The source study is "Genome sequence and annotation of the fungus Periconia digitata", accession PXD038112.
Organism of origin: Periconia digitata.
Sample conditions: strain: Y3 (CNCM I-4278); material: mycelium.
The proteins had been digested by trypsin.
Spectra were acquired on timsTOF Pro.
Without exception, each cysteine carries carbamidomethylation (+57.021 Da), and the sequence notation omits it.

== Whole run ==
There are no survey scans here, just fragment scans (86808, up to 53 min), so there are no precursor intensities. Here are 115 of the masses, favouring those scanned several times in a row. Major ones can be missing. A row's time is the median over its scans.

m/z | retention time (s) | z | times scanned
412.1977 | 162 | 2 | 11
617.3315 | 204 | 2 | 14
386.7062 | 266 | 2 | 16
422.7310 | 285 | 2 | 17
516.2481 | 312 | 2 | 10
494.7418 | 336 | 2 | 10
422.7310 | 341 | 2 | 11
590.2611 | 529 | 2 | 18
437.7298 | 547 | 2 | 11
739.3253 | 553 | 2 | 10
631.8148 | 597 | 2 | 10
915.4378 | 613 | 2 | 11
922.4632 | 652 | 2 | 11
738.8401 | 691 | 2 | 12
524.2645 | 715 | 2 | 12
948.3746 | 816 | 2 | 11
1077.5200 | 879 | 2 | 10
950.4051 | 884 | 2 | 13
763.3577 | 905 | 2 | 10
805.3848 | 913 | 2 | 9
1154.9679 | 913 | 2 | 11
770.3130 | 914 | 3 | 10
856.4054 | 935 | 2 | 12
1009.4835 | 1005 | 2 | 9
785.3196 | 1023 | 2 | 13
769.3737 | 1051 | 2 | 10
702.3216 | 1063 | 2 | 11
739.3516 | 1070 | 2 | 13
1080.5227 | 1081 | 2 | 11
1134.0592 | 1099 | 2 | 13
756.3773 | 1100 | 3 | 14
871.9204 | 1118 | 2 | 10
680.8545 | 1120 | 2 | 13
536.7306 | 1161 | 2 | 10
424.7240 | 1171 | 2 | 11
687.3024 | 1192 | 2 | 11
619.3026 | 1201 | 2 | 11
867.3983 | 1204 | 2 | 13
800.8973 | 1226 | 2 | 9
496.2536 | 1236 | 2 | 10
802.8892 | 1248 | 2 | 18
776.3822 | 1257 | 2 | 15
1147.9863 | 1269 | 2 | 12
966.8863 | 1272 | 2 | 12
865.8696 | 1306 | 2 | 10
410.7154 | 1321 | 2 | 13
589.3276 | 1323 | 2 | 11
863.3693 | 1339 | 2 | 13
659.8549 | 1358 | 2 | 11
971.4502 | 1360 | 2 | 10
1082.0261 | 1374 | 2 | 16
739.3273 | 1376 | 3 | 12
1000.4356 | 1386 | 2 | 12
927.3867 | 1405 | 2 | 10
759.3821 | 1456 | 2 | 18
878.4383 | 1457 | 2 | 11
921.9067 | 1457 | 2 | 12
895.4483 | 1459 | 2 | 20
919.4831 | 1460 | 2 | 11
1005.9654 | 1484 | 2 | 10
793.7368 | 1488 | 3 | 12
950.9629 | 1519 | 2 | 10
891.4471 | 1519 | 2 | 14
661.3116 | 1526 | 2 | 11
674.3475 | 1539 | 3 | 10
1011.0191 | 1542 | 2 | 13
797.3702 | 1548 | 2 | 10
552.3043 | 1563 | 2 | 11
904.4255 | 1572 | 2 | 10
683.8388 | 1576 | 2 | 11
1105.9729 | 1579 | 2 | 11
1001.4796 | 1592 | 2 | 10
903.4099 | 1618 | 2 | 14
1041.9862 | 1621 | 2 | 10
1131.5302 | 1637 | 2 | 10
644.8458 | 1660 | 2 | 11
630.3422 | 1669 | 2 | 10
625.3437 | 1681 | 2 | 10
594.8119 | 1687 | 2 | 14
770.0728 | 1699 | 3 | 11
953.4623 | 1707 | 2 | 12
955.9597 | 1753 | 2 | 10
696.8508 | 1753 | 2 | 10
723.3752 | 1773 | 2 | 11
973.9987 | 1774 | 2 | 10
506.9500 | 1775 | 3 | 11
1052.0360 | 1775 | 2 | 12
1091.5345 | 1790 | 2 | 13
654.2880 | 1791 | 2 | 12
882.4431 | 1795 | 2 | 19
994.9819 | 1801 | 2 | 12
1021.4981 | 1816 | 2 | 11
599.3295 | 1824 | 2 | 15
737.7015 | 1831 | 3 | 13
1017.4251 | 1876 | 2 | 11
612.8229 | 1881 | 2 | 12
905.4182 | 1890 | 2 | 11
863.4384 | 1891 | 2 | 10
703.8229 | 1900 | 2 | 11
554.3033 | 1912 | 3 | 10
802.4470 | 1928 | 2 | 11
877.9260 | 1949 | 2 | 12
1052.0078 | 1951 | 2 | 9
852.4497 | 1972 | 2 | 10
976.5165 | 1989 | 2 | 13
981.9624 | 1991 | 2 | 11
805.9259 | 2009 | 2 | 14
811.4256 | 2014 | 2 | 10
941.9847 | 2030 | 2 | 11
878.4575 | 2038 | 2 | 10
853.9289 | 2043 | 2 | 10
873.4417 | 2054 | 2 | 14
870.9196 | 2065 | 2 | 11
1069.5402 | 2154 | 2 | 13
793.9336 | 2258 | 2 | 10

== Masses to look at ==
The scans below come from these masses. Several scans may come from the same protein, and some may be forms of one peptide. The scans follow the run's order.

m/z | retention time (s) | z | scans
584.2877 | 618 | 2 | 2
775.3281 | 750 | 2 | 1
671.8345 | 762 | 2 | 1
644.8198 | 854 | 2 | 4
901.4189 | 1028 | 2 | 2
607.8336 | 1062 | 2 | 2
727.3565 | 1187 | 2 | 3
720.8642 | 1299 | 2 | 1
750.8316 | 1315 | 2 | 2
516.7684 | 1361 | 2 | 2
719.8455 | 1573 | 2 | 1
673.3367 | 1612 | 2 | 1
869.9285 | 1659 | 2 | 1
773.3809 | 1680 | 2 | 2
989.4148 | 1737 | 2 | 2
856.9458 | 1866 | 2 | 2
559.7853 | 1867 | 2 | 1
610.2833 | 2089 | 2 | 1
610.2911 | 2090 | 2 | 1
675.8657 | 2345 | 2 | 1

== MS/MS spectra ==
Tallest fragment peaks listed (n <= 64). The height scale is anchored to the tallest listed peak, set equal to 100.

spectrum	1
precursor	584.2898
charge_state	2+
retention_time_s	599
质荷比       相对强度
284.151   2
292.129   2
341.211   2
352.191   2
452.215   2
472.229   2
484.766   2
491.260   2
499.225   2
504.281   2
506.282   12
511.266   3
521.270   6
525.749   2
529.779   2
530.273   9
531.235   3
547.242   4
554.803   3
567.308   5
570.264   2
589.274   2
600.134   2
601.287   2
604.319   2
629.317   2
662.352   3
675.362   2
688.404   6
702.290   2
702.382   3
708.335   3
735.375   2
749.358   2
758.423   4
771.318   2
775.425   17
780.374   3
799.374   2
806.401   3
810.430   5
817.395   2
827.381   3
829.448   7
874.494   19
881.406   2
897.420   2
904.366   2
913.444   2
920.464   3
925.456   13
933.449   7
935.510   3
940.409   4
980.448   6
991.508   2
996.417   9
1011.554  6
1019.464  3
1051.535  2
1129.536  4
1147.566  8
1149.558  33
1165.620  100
Peak identities: 341.21 [y3 +PPK], 567.31 [y5 +PE], 810.43 [y7 +DK], 925.46 [y8 +D], 601.29 [b5], 827.38 [b7 +PE], 511.27 [y9-NH3++], 799.37 [a7]
Matches:
- EIDDKPEPPK [toss-up]

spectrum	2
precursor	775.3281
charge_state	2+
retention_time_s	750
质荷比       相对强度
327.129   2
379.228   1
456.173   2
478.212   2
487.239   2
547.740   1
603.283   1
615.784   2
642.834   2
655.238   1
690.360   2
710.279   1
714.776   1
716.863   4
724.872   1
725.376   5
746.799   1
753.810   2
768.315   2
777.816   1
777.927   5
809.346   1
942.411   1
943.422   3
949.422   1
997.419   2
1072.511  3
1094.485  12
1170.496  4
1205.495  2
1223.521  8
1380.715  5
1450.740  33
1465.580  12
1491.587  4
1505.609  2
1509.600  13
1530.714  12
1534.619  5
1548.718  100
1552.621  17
Peak identities: 809.35 [y7], 997.42 [y9 +TS], 1094.49 [y10 +P], 547.74 [y10++], 1223.52 [y11 +E], 327.13 [b2 +YY], 456.17 [b3 +E], 943.42 [b8], 1205.50 [y11-H2O]
Matches:
- YYEPTSTTTDDEK [very likely]

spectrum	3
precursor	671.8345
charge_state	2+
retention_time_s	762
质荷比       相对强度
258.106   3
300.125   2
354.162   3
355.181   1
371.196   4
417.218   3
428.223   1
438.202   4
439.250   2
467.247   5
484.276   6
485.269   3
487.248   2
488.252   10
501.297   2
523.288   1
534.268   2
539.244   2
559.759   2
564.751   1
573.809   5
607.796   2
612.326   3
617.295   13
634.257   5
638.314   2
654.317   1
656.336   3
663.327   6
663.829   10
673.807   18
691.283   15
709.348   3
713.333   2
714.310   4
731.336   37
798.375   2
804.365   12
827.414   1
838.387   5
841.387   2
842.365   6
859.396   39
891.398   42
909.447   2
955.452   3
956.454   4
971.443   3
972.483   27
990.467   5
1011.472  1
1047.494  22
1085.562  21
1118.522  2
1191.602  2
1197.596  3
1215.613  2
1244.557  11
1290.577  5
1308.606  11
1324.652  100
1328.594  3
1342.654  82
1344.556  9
Peak identities: 417.22 [y3 +QNR], 488.25 [y4 +A], 617.30 [y5 +E], 731.34 [y6 +N], 859.40 [y7 +Q], 972.48 [y8 +L], 1085.56 [y9 +L], 607.80 [y10++ +E], 258.11 [b2 +QE], 371.20 [b3 +L], 484.28 [b4 +L], 612.33 [b5 +Q], 713.33 [y6-H2O], 714.31 [y6-NH3], 841.39 [y7-H2O], 842.37 [y7-NH3], 955.45 [y8-NH3], 1197.60 [y10-NH3], 354.16 [b3-NH3], 467.25 [b4-NH3], 709.35 [b6-NH3], 838.39 [b7-NH3], 663.33 [parent-NH3++], 1342.65 [parent]
Matches:
- QELLQNEAQNR [near certain]

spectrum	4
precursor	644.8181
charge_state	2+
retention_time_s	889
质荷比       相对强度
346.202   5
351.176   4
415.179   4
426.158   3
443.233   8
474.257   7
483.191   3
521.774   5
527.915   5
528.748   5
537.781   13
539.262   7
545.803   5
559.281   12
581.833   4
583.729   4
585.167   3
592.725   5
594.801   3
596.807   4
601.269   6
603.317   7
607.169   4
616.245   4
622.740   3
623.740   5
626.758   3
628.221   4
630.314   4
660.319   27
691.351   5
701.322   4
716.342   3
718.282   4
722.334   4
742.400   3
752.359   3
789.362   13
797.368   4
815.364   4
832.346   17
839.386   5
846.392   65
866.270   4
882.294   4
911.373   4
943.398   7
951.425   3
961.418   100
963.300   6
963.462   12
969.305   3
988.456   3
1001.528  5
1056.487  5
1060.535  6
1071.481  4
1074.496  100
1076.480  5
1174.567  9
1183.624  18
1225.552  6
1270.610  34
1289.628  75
Peak identities: 346.20 [y4], 474.26 [y5 +Q], 603.32 [y6 +E], 660.32 [y7 +G], 789.36 [y8 +E], 846.39 [y9 +G], 961.42 [y10 +D], 1074.50 [y11 +L], 815.36 [b8], 1071.48 [b11 +QGA], 415.18 [y9-NH3++], 943.40 [y10-H2O], 1056.49 [y11-H2O], 528.75 [y11-H2O++], 797.37 [b8-H2O]
Matches:
- TILDGEGEQGAAK [near certain]

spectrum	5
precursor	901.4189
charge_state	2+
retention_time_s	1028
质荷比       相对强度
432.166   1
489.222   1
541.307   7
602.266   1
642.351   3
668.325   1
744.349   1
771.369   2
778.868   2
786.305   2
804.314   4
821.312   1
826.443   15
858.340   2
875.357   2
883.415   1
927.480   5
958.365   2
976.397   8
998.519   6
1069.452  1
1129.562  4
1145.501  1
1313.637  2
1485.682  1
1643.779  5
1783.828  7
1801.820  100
Peak identities: 541.31 [y5], 642.35 [y6 +T], 826.44 [y8 +PS], 927.48 [y9 +T], 998.52 [y10 +A], 1129.56 [y11 +M], 1313.64 [y13 +PS], 1485.68 [y15 +DG], 778.87 [y16++ +A], 1643.78 [y17 +S], 432.17 [b5], 804.31 [b9], 875.36 [b10 +A], 976.40 [b11 +T], 786.31 [b9-H2O], 1801.82 [parent]
Matches:
- SASADGPSMATPSTPTPAR [near certain]

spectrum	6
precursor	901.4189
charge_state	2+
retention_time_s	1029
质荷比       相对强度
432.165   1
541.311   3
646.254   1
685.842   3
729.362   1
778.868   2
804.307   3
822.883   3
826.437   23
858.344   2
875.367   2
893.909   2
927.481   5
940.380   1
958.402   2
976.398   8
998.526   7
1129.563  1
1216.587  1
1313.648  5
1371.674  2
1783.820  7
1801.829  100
Same precursor as scan 5 and at about the same time. Recurring here: scan 5's b11, y5, y8, y9, y10, y11, y13 and y16++.
Peak identities: 541.31 [y5], 826.44 [y8 +PST], 927.48 [y9 +T], 998.53 [y10 +A], 1129.56 [y11 +M], 1216.59 [y12 +S], 1313.65 [y13 +P], 685.84 [y14++ +G], 778.87 [y16++ +AD], 432.17 [b5], 804.31 [b9], 875.37 [b10 +A], 976.40 [b11 +T], 958.40 [b11-H2O], 1801.83 [parent]
Matches:
- SASADGPSMATPSTPTPAR [near certain]

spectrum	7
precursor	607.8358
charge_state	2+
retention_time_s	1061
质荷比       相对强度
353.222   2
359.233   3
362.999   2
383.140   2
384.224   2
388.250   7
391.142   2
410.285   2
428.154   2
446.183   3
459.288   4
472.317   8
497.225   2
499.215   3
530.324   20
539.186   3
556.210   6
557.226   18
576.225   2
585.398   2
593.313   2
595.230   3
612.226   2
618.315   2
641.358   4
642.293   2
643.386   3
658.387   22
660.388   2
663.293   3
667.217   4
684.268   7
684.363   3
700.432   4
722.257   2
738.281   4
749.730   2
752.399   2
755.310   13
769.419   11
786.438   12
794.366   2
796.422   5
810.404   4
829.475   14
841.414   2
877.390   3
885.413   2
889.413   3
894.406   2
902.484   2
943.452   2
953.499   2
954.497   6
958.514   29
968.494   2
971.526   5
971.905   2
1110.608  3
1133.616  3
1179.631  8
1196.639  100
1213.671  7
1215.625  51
Peak identities: 359.23 [y3 +LAR], 472.32 [y4 +L], 585.40 [y5 +L], 700.43 [y6 +D], 829.48 [y7 +E], 958.51 [y8 +E], 497.23 [b4-H2O]
Matches:
- QKEEDLLLAR [very likely]

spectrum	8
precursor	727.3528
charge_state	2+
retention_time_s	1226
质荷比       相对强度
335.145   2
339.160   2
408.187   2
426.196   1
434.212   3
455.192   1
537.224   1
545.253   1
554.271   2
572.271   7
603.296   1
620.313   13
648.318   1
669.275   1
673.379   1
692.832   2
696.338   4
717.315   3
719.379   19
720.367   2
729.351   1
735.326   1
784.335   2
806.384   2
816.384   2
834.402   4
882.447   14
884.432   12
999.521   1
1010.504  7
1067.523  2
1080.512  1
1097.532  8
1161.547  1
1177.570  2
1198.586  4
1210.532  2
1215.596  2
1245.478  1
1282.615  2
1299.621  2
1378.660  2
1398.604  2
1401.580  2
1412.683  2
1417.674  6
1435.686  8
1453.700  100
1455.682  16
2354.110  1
Peak identities: 335.15 [y2 +CR], 434.21 [y3 +V], 620.31 [y5 +SV], 719.38 [y6 +V], 882.45 [y7 +Y], 1010.50 [y8 +Q], 1097.53 [y9 +S], 1198.59 [y10 +T], 1299.62 [y11 +T], 572.27 [b6], 735.33 [b7 +Y], 834.40 [b8 +V], 603.30 [y5-NH3], 1080.51 [y9-NH3], 1282.62 [y11-NH3], 1378.66 [y12-H2O], 339.16 [b4-H2O], 426.20 [b5-H2O], 717.32 [b7-H2O], 816.38 [b8-H2O], 1453.70 [parent]
Matches:
- GPTTSQYVSVVCR [near certain]

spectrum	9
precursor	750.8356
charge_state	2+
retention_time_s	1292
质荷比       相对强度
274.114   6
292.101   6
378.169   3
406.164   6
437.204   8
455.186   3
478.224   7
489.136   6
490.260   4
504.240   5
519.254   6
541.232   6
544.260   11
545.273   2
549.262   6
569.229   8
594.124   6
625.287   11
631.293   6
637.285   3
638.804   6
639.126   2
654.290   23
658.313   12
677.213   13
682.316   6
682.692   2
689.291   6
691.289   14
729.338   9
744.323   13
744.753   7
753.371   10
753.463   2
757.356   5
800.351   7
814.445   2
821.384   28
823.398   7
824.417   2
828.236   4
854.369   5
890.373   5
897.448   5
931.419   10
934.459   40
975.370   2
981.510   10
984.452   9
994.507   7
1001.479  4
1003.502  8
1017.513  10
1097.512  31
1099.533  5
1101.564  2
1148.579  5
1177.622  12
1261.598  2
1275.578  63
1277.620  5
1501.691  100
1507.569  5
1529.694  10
Peak identities: nothing assigned
Matches: unidentified

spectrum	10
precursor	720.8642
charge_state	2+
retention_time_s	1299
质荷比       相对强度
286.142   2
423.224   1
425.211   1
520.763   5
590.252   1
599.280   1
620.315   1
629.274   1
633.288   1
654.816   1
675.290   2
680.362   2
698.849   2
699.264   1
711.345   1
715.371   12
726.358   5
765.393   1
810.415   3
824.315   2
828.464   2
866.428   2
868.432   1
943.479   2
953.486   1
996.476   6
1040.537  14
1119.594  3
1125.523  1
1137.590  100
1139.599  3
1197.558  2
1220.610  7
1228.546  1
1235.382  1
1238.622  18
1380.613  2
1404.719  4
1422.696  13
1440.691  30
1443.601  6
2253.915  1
Peak identities: 715.37 [y6], 828.46 [y7 +I], 943.48 [y8 +D], 1040.54 [y9 +P], 520.76 [y9++], 1137.59 [y10 +P], 1238.62 [y11 +T], 726.36 [b7], 1119.59 [y10-H2O], 1220.61 [y11-H2O], 286.14 [b3-H2O], 423.22 [int(PPDI)]
Matches:
- TTTPPDIPESNLR [near certain]

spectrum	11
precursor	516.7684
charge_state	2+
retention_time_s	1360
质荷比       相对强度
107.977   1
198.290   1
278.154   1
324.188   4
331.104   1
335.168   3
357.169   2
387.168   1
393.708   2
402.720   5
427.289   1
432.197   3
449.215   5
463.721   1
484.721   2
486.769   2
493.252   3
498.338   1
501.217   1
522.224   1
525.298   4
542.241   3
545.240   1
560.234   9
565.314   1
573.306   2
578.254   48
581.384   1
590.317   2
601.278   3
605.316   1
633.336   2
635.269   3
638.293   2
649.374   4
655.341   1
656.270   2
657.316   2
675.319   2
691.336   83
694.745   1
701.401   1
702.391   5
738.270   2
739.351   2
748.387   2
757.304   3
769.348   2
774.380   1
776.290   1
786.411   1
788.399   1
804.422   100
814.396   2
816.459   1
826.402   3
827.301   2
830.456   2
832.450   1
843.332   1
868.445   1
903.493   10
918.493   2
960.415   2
Peak identities: 335.17 [y3 +MGK], 449.22 [y4 +N], 578.25 [y5 +E], 691.34 [y6 +L], 804.42 [y7 +L], 402.72 [y7++], 903.49 [y8 +V], 432.20 [y4-NH3], 786.41 [y7-H2O], 393.71 [y7-H2O++], 324.19 [b3-H2O]
Matches:
- EVLLENMGK [near certain]

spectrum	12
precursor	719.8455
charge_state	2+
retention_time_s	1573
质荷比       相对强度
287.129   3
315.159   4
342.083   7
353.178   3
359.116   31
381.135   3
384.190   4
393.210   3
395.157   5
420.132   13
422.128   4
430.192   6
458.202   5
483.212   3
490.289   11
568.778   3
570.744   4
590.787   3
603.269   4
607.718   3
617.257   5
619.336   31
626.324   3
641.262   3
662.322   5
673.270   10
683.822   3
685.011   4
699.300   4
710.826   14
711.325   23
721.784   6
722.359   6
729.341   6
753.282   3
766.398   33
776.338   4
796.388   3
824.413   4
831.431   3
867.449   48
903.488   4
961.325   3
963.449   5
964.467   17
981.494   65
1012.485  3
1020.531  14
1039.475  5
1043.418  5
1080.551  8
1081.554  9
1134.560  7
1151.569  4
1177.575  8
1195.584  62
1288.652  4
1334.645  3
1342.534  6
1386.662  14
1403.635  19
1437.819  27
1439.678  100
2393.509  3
Peak identities: 490.29 [y4], 619.34 [y5 +E], 766.40 [y6 +F], 867.45 [y7 +T], 981.49 [y8 +N], 1080.55 [y9 +V], 1195.58 [y10 +D], 662.32 [y11++ +Q], 359.12 [b3 +DQD], 673.27 [b6 +VNT], 964.47 [y8-NH3], 1177.58 [y10-H2O], 342.08 [b3-NH3], 710.83 [parent-H2O++], 711.33 [parent-NH3++], 1081.55 [y9 13C]
Matches:
- DQDVNTFETTIR [near certain]

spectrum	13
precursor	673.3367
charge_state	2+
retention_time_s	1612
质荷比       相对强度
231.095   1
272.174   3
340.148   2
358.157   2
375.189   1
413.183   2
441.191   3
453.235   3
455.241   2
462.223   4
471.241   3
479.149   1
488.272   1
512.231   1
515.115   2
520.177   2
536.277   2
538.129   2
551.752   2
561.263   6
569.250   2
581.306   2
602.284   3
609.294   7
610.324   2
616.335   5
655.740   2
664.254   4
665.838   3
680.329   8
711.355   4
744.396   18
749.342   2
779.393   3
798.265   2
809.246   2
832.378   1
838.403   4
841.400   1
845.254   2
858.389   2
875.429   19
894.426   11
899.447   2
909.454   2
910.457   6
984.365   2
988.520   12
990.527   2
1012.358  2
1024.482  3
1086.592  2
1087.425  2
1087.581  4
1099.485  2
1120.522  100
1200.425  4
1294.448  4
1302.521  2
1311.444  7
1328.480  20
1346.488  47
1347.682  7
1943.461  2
Peak identities: 375.19 [y3 +AER], 488.27 [y4 +I], 616.34 [y5 +Q], 744.40 [y6 +Q], 875.43 [y7 +M], 988.52 [y8 +L], 1087.58 [y9 +V], 358.16 [b3 +EEV], 471.24 [b4 +L], 602.28 [b5 +M], 858.39 [b7 +QQ], 340.15 [b3-H2O], 453.24 [b4-H2O], 231.10 [a2]
Matches:
- EEVLMQQIAER [near certain]
Probably mixed in: NIPEDVAFAESR (2+, m/z 674.33): 462.22 [y4], 569.25 [b5], 609.29 [y5], 680.33 [y6], 779.39 [y7], 894.43 [y8], 1120.52 [y10]

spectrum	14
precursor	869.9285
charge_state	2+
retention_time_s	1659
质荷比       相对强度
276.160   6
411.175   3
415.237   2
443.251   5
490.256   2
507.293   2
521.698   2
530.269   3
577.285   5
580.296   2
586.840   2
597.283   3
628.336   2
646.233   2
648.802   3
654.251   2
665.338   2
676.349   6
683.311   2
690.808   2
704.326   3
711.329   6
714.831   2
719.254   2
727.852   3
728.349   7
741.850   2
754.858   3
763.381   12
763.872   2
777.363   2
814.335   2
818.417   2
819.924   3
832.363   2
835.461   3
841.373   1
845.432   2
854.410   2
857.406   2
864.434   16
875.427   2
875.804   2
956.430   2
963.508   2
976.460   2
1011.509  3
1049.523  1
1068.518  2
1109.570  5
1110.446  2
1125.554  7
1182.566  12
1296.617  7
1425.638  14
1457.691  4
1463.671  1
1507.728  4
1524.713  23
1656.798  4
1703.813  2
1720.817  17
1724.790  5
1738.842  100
Peak identities: 276.16 [y2 +TR], 490.26 [y4 +DV], 577.29 [y5 +S], 676.35 [y6 +V], 763.38 [y7 +S], 864.43 [y8 +T], 1011.51 [y9 +F], 1068.52 [y10 +G], 1125.55 [y11 +G], 1182.57 [y12 +G], 1296.62 [y13 +N], 648.80 [y13++], 1425.64 [y14 +E], 1524.71 [y15 +V], 443.25 [b4], 728.35 [b8], 875.43 [b9 +F], 976.46 [b10 +T], 1463.67 [b15], 704.33 [y14-H2O++], 597.28 [b6-NH3], 711.33 [b8-NH3], 857.41 [b9-H2O], 1738.84 [parent]
Matches:
- TLVENGGGFTSVSDVTR [near certain]

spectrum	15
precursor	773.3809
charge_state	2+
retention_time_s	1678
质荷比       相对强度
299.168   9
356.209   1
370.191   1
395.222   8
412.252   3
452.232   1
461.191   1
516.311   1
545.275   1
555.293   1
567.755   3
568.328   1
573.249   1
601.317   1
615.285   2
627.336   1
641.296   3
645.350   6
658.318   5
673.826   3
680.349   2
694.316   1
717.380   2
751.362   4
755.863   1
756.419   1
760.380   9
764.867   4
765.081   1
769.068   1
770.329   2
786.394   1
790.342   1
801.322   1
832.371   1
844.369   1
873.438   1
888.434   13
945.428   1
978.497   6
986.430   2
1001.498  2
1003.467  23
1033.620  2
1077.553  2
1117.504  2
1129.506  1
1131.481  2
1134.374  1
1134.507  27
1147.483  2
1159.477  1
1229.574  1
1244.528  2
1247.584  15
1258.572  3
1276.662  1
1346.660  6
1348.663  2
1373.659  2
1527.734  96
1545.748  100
Peak identities: 516.31 [y4], 645.35 [y5 +E], 760.38 [y6 +D], 888.43 [y7 +Q], 1003.47 [y8 +D], 1134.51 [y9 +M], 567.76 [y9++], 1247.58 [y10 +L], 1346.66 [y11 +V], 673.83 [y11++], 299.17 [b3 +QAV], 412.25 [b4 +L], 658.32 [b6 +MD], 786.39 [b7 +Q], 1159.48 [b10 +DEE], 1258.57 [b11 +V], 627.34 [y5-H2O], 986.43 [y8-NH3], 1229.57 [y10-H2O], 615.29 [y10-H2O++], 395.22 [b4-NH3], 641.30 [b6-NH3], 764.87 [parent-NH3++], 1545.75 [parent]
Matches:
- QAVLMDQDEEVLR [near certain]

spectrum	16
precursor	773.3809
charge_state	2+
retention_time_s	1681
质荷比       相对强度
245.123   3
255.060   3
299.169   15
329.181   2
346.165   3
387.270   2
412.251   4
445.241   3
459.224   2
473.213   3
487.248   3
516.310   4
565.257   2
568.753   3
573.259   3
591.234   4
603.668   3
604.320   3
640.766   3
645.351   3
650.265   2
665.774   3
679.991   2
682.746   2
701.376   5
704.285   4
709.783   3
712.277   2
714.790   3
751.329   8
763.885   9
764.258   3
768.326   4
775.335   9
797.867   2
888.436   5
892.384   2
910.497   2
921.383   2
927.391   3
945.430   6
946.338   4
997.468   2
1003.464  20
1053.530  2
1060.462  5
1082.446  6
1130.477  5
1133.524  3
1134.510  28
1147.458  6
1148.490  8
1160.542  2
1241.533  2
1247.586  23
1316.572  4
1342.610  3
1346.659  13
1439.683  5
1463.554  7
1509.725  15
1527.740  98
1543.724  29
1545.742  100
Same precursor as scan 15 and at about the same time. Recurring here: that scan's b4, y4, y5, y7, y8, y9, y10 and y11.
Peak identities: 387.27 [y3 +VLR], 516.31 [y4 +E], 645.35 [y5 +E], 888.44 [y7 +QD], 1003.46 [y8 +D], 1134.51 [y9 +M], 1247.59 [y10 +L], 1346.66 [y11 +V], 299.17 [b3 +QAV], 412.25 [b4 +L], 1241.53 [b11-NH3], 1545.74 [parent], 459.22 [int(VLMD)]
Matches:
- QAVLMDQDEEVLR [near certain]

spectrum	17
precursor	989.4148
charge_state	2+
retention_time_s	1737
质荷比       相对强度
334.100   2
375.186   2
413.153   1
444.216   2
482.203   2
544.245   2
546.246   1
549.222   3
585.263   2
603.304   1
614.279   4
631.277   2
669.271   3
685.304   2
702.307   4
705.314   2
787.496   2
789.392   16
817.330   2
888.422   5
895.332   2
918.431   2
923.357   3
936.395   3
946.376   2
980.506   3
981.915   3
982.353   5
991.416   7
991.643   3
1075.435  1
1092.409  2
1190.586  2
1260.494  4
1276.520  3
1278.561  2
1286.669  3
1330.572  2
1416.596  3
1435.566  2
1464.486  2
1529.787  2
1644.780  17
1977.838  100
Peak identities: 789.39 [y6], 918.43 [y7 +E], 1276.52 [y10 +DEN], 544.25 [b5], 631.28 [b6 +S], 702.31 [b7 +A], 817.33 [b8 +D], 946.38 [b9 +E], 546.25 [y4-NH3], 1416.60 [y12-H2O], 413.15 [b4-H2O], 1977.84 [parent]
Matches:
- SDMPLSADENEPEEWTK [very likely]

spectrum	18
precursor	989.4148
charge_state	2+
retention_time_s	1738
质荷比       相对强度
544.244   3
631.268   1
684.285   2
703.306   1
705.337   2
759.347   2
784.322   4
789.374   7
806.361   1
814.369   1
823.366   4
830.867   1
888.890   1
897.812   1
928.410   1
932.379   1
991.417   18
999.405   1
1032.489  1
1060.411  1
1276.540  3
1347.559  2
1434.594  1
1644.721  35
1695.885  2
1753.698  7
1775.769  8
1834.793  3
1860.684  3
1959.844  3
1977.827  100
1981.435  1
The same precursor as scan 17 and at about the same time. Recurring here: that scan's b5, b6, y6 and y10.
Peak identities: 789.37 [y6], 1276.54 [y10], 1347.56 [y11 +A], 1434.59 [y12 +S], 1644.72 [y14 +PL], 1775.77 [y15 +M], 544.24 [b5], 631.27 [b6 +S], 1060.41 [b10], 814.37 [y14-NH3++], 684.29 [b7-H2O], 1977.83 [parent]
Matches:
- SDMPLSADENEPEEWTK [very likely]

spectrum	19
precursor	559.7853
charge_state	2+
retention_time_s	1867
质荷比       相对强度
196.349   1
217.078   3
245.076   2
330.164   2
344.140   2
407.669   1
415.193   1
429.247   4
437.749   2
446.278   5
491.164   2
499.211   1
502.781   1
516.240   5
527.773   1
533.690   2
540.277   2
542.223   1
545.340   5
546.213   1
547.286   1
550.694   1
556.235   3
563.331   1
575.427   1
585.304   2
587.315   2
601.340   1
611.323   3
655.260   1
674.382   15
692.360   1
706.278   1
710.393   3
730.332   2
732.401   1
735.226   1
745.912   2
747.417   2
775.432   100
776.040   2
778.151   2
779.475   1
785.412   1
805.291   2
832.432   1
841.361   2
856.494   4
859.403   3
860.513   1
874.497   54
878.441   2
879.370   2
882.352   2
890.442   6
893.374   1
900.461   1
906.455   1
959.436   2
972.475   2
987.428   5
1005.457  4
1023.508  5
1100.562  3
Peak identities: 446.28 [y3 +WLK], 545.34 [y4 +V], 674.38 [y5 +E], 775.43 [y6 +T], 874.50 [y7 +V], 437.75 [y7++], 245.08 [b2 +DE], 344.14 [b3 +V], 972.48 [b8], 429.25 [y3-NH3], 856.49 [y7-H2O], 556.24 [b5-H2O], 841.36 [b7-H2O], 217.08 [a2], 330.16 [int(EVT)], 415.19 [int(EVW)], 516.24 [int(TEVW)]
Matches:
- DEVTEVWLK [near certain]

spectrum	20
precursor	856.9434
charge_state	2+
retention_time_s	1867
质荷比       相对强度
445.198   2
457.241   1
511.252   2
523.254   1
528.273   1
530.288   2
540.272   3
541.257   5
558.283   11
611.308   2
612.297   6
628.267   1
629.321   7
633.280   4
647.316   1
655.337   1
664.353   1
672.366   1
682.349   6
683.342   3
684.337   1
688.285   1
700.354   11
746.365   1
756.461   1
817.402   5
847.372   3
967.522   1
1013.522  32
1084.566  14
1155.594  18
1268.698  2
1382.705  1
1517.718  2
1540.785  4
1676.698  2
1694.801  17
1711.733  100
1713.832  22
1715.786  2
Peak identities: 633.28 [y5], 746.37 [y6 +I], 817.40 [y7 +A], 1013.52 [y9 +PV], 1084.57 [y10 +A], 1155.59 [y11 +A], 1268.70 [y12 +I], 1382.71 [y13 +N], 1540.79 [y15 +TG], 445.20 [b5], 558.28 [b6 +I], 629.32 [b7 +A], 700.35 [b8 +A], 967.52 [b11 +PVA], 540.27 [b6-H2O], 541.26 [b6-NH3], 611.31 [b7-H2O], 612.30 [b7-NH3], 682.35 [b8-H2O], 683.34 [b8-NH3], 530.29 [a6], 672.37 [a8]
Matches:
- TATGNIAAPVAIDDLDR [near certain]

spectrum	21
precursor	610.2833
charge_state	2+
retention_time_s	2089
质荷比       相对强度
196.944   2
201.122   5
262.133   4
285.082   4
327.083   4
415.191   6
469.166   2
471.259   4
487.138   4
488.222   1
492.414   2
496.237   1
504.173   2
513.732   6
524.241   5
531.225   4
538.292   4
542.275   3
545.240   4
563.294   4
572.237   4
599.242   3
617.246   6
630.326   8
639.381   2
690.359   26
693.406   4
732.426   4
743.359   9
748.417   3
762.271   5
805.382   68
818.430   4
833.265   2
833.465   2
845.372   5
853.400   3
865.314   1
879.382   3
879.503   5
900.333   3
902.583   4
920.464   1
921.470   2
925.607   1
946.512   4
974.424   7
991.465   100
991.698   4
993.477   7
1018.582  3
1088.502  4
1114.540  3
Peak identities: 262.13 [y2 +DK], 690.36 [y6], 805.38 [y7 +D], 991.47 [y8 +W], 496.24 [y8++], 415.19 [b3 +DIW], 617.25 [b5 +DS], 845.37 [b7 +DL], 974.42 [y8-NH3], 599.24 [b5-H2O], 201.12 [a2]
Matches:
- DIWDSDLIDK [very likely]

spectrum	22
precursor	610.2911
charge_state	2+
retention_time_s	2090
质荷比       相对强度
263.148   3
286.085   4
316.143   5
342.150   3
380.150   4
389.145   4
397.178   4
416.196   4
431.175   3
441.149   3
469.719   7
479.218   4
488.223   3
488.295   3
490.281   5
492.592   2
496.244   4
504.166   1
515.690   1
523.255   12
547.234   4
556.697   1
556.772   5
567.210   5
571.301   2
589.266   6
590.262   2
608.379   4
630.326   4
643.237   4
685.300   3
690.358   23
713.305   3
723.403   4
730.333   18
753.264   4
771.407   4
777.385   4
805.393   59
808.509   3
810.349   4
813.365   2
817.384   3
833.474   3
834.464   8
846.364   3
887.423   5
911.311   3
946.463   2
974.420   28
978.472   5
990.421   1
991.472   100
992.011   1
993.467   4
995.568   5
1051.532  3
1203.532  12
The same precursor as scan 21 and at about the same time. Recurring here: that scan's y6, y7, y8 and y8++.
Peak identities: 690.36 [y6], 805.39 [y7 +D], 991.47 [y8 +W], 496.24 [y8++], 389.15 [int(WDS)], 431.18 [int(DSDL)]
Matches:
- DIWDSDLIDK [very likely]

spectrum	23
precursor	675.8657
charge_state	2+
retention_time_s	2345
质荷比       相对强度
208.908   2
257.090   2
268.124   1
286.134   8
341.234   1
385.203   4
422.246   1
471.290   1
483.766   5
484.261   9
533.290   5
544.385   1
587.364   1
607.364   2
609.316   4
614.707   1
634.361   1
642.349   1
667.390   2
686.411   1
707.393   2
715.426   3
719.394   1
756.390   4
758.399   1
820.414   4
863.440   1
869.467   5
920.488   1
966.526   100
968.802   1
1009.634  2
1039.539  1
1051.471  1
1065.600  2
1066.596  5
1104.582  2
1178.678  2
Peak identities: 609.32 [y5], 756.39 [y6 +F], 869.47 [y7 +I], 966.53 [y8 +P], 483.77 [y8++], 1065.60 [y9 +V], 1178.68 [y10 +L], 385.20 [b4], 268.12 [b3-H2O], 634.36 [int(PIFIY)]
Matches:
- DGLVPIFIYADK [near certain]

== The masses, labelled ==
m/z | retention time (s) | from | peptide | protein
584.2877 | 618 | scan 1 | EIDDKPEPPK (uncertain) | HECT-type E3 ubiquitin transferase (A0A9W4XKK0), if the peptide is right
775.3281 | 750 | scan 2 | YYEPTSTTTDDEK | HECT-type E3 ubiquitin transferase (A0A9W4XKK0)
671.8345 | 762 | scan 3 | QELLQNEAQNR | HECT-type E3 ubiquitin transferase (A0A9W4XKK0)
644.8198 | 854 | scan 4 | TILDGEGEQGAAK | HECT-type E3 ubiquitin transferase (A0A9W4XKK0)
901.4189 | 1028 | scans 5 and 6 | SASADGPSMATPSTPTPAR | HECT-type E3 ubiquitin transferase (A0A9W4XKK0)
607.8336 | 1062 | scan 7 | QKEEDLLLAR | alpha-1,2-Mannosidase (A0A9W4XX69)
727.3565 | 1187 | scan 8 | GPTTSQYVSVVCR | HECT-type E3 ubiquitin transferase (A0A9W4XKK0)
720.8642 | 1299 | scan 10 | TTTPPDIPESNLR | HECT-type E3 ubiquitin transferase (A0A9W4XKK0)
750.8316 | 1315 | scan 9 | not assigned | -
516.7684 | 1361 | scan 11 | EVLLENMGK | Exoribonuclease phosphorolytic domain-containing protein (A0A9W4XEL8)
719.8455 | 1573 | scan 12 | DQDVNTFETTIR | alpha-1,2-Mannosidase (A0A9W4XX69)
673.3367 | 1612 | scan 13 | EEVLMQQIAER | HECT-type E3 ubiquitin transferase (A0A9W4XKK0)
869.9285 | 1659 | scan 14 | TLVENGGGFTSVSDVTR | alpha-1,2-Mannosidase (A0A9W4XX69)
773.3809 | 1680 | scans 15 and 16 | QAVLMDQDEEVLR | HECT-type E3 ubiquitin transferase (A0A9W4XKK0)
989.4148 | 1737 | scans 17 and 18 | SDMPLSADENEPEEWTK | alpha-1,2-Mannosidase (A0A9W4XX69)
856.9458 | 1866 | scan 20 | TATGNIAAPVAIDDLDR | HECT-type E3 ubiquitin transferase (A0A9W4XKK0)
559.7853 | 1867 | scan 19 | DEVTEVWLK | Exoribonuclease phosphorolytic domain-containing protein (A0A9W4XEL8)
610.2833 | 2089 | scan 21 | DIWDSDLIDK | HECT-type E3 ubiquitin transferase (A0A9W4XKK0)
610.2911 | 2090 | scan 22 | DIWDSDLIDK | HECT-type E3 ubiquitin transferase (A0A9W4XKK0)
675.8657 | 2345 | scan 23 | DGLVPIFIYADK | alpha-1,2-Mannosidase (A0A9W4XX69)

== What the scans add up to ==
- Scans 2, 3, 4, 5, 6, 8, 10, 13, 15, 16, 20, 21 and 22: 10 peptides of HECT-type E3 ubiquitin transferase (PDIGIT_LOCUS1525, A0A9W4XKK0). These scans cover residues 266-297, 931-943, 1395-1404, 1419-1431, 1593-1609, 2882-2892, 2931-2941, 2981-2993 and 3321-3333 of its 3959 residues. Scan 1 may belong here too.
- Scans 7, 12, 14, 17, 18 and 23: 5 peptides of alpha-1,2-Mannosidase (PDIGIT_LOCUS15238, A0A9W4XX69). These scans cover residues 247-258, 372-383, 493-502, 544-560 and 608-624 of its 720 residues.
- Scans 11 and 19: 2 peptides of Exoribonuclease phosphorolytic domain-containing protein (PDIGIT_LOCUS1934, A0A9W4XEL8). These scans cover residues 280-288 and 316-324 of its 348 residues.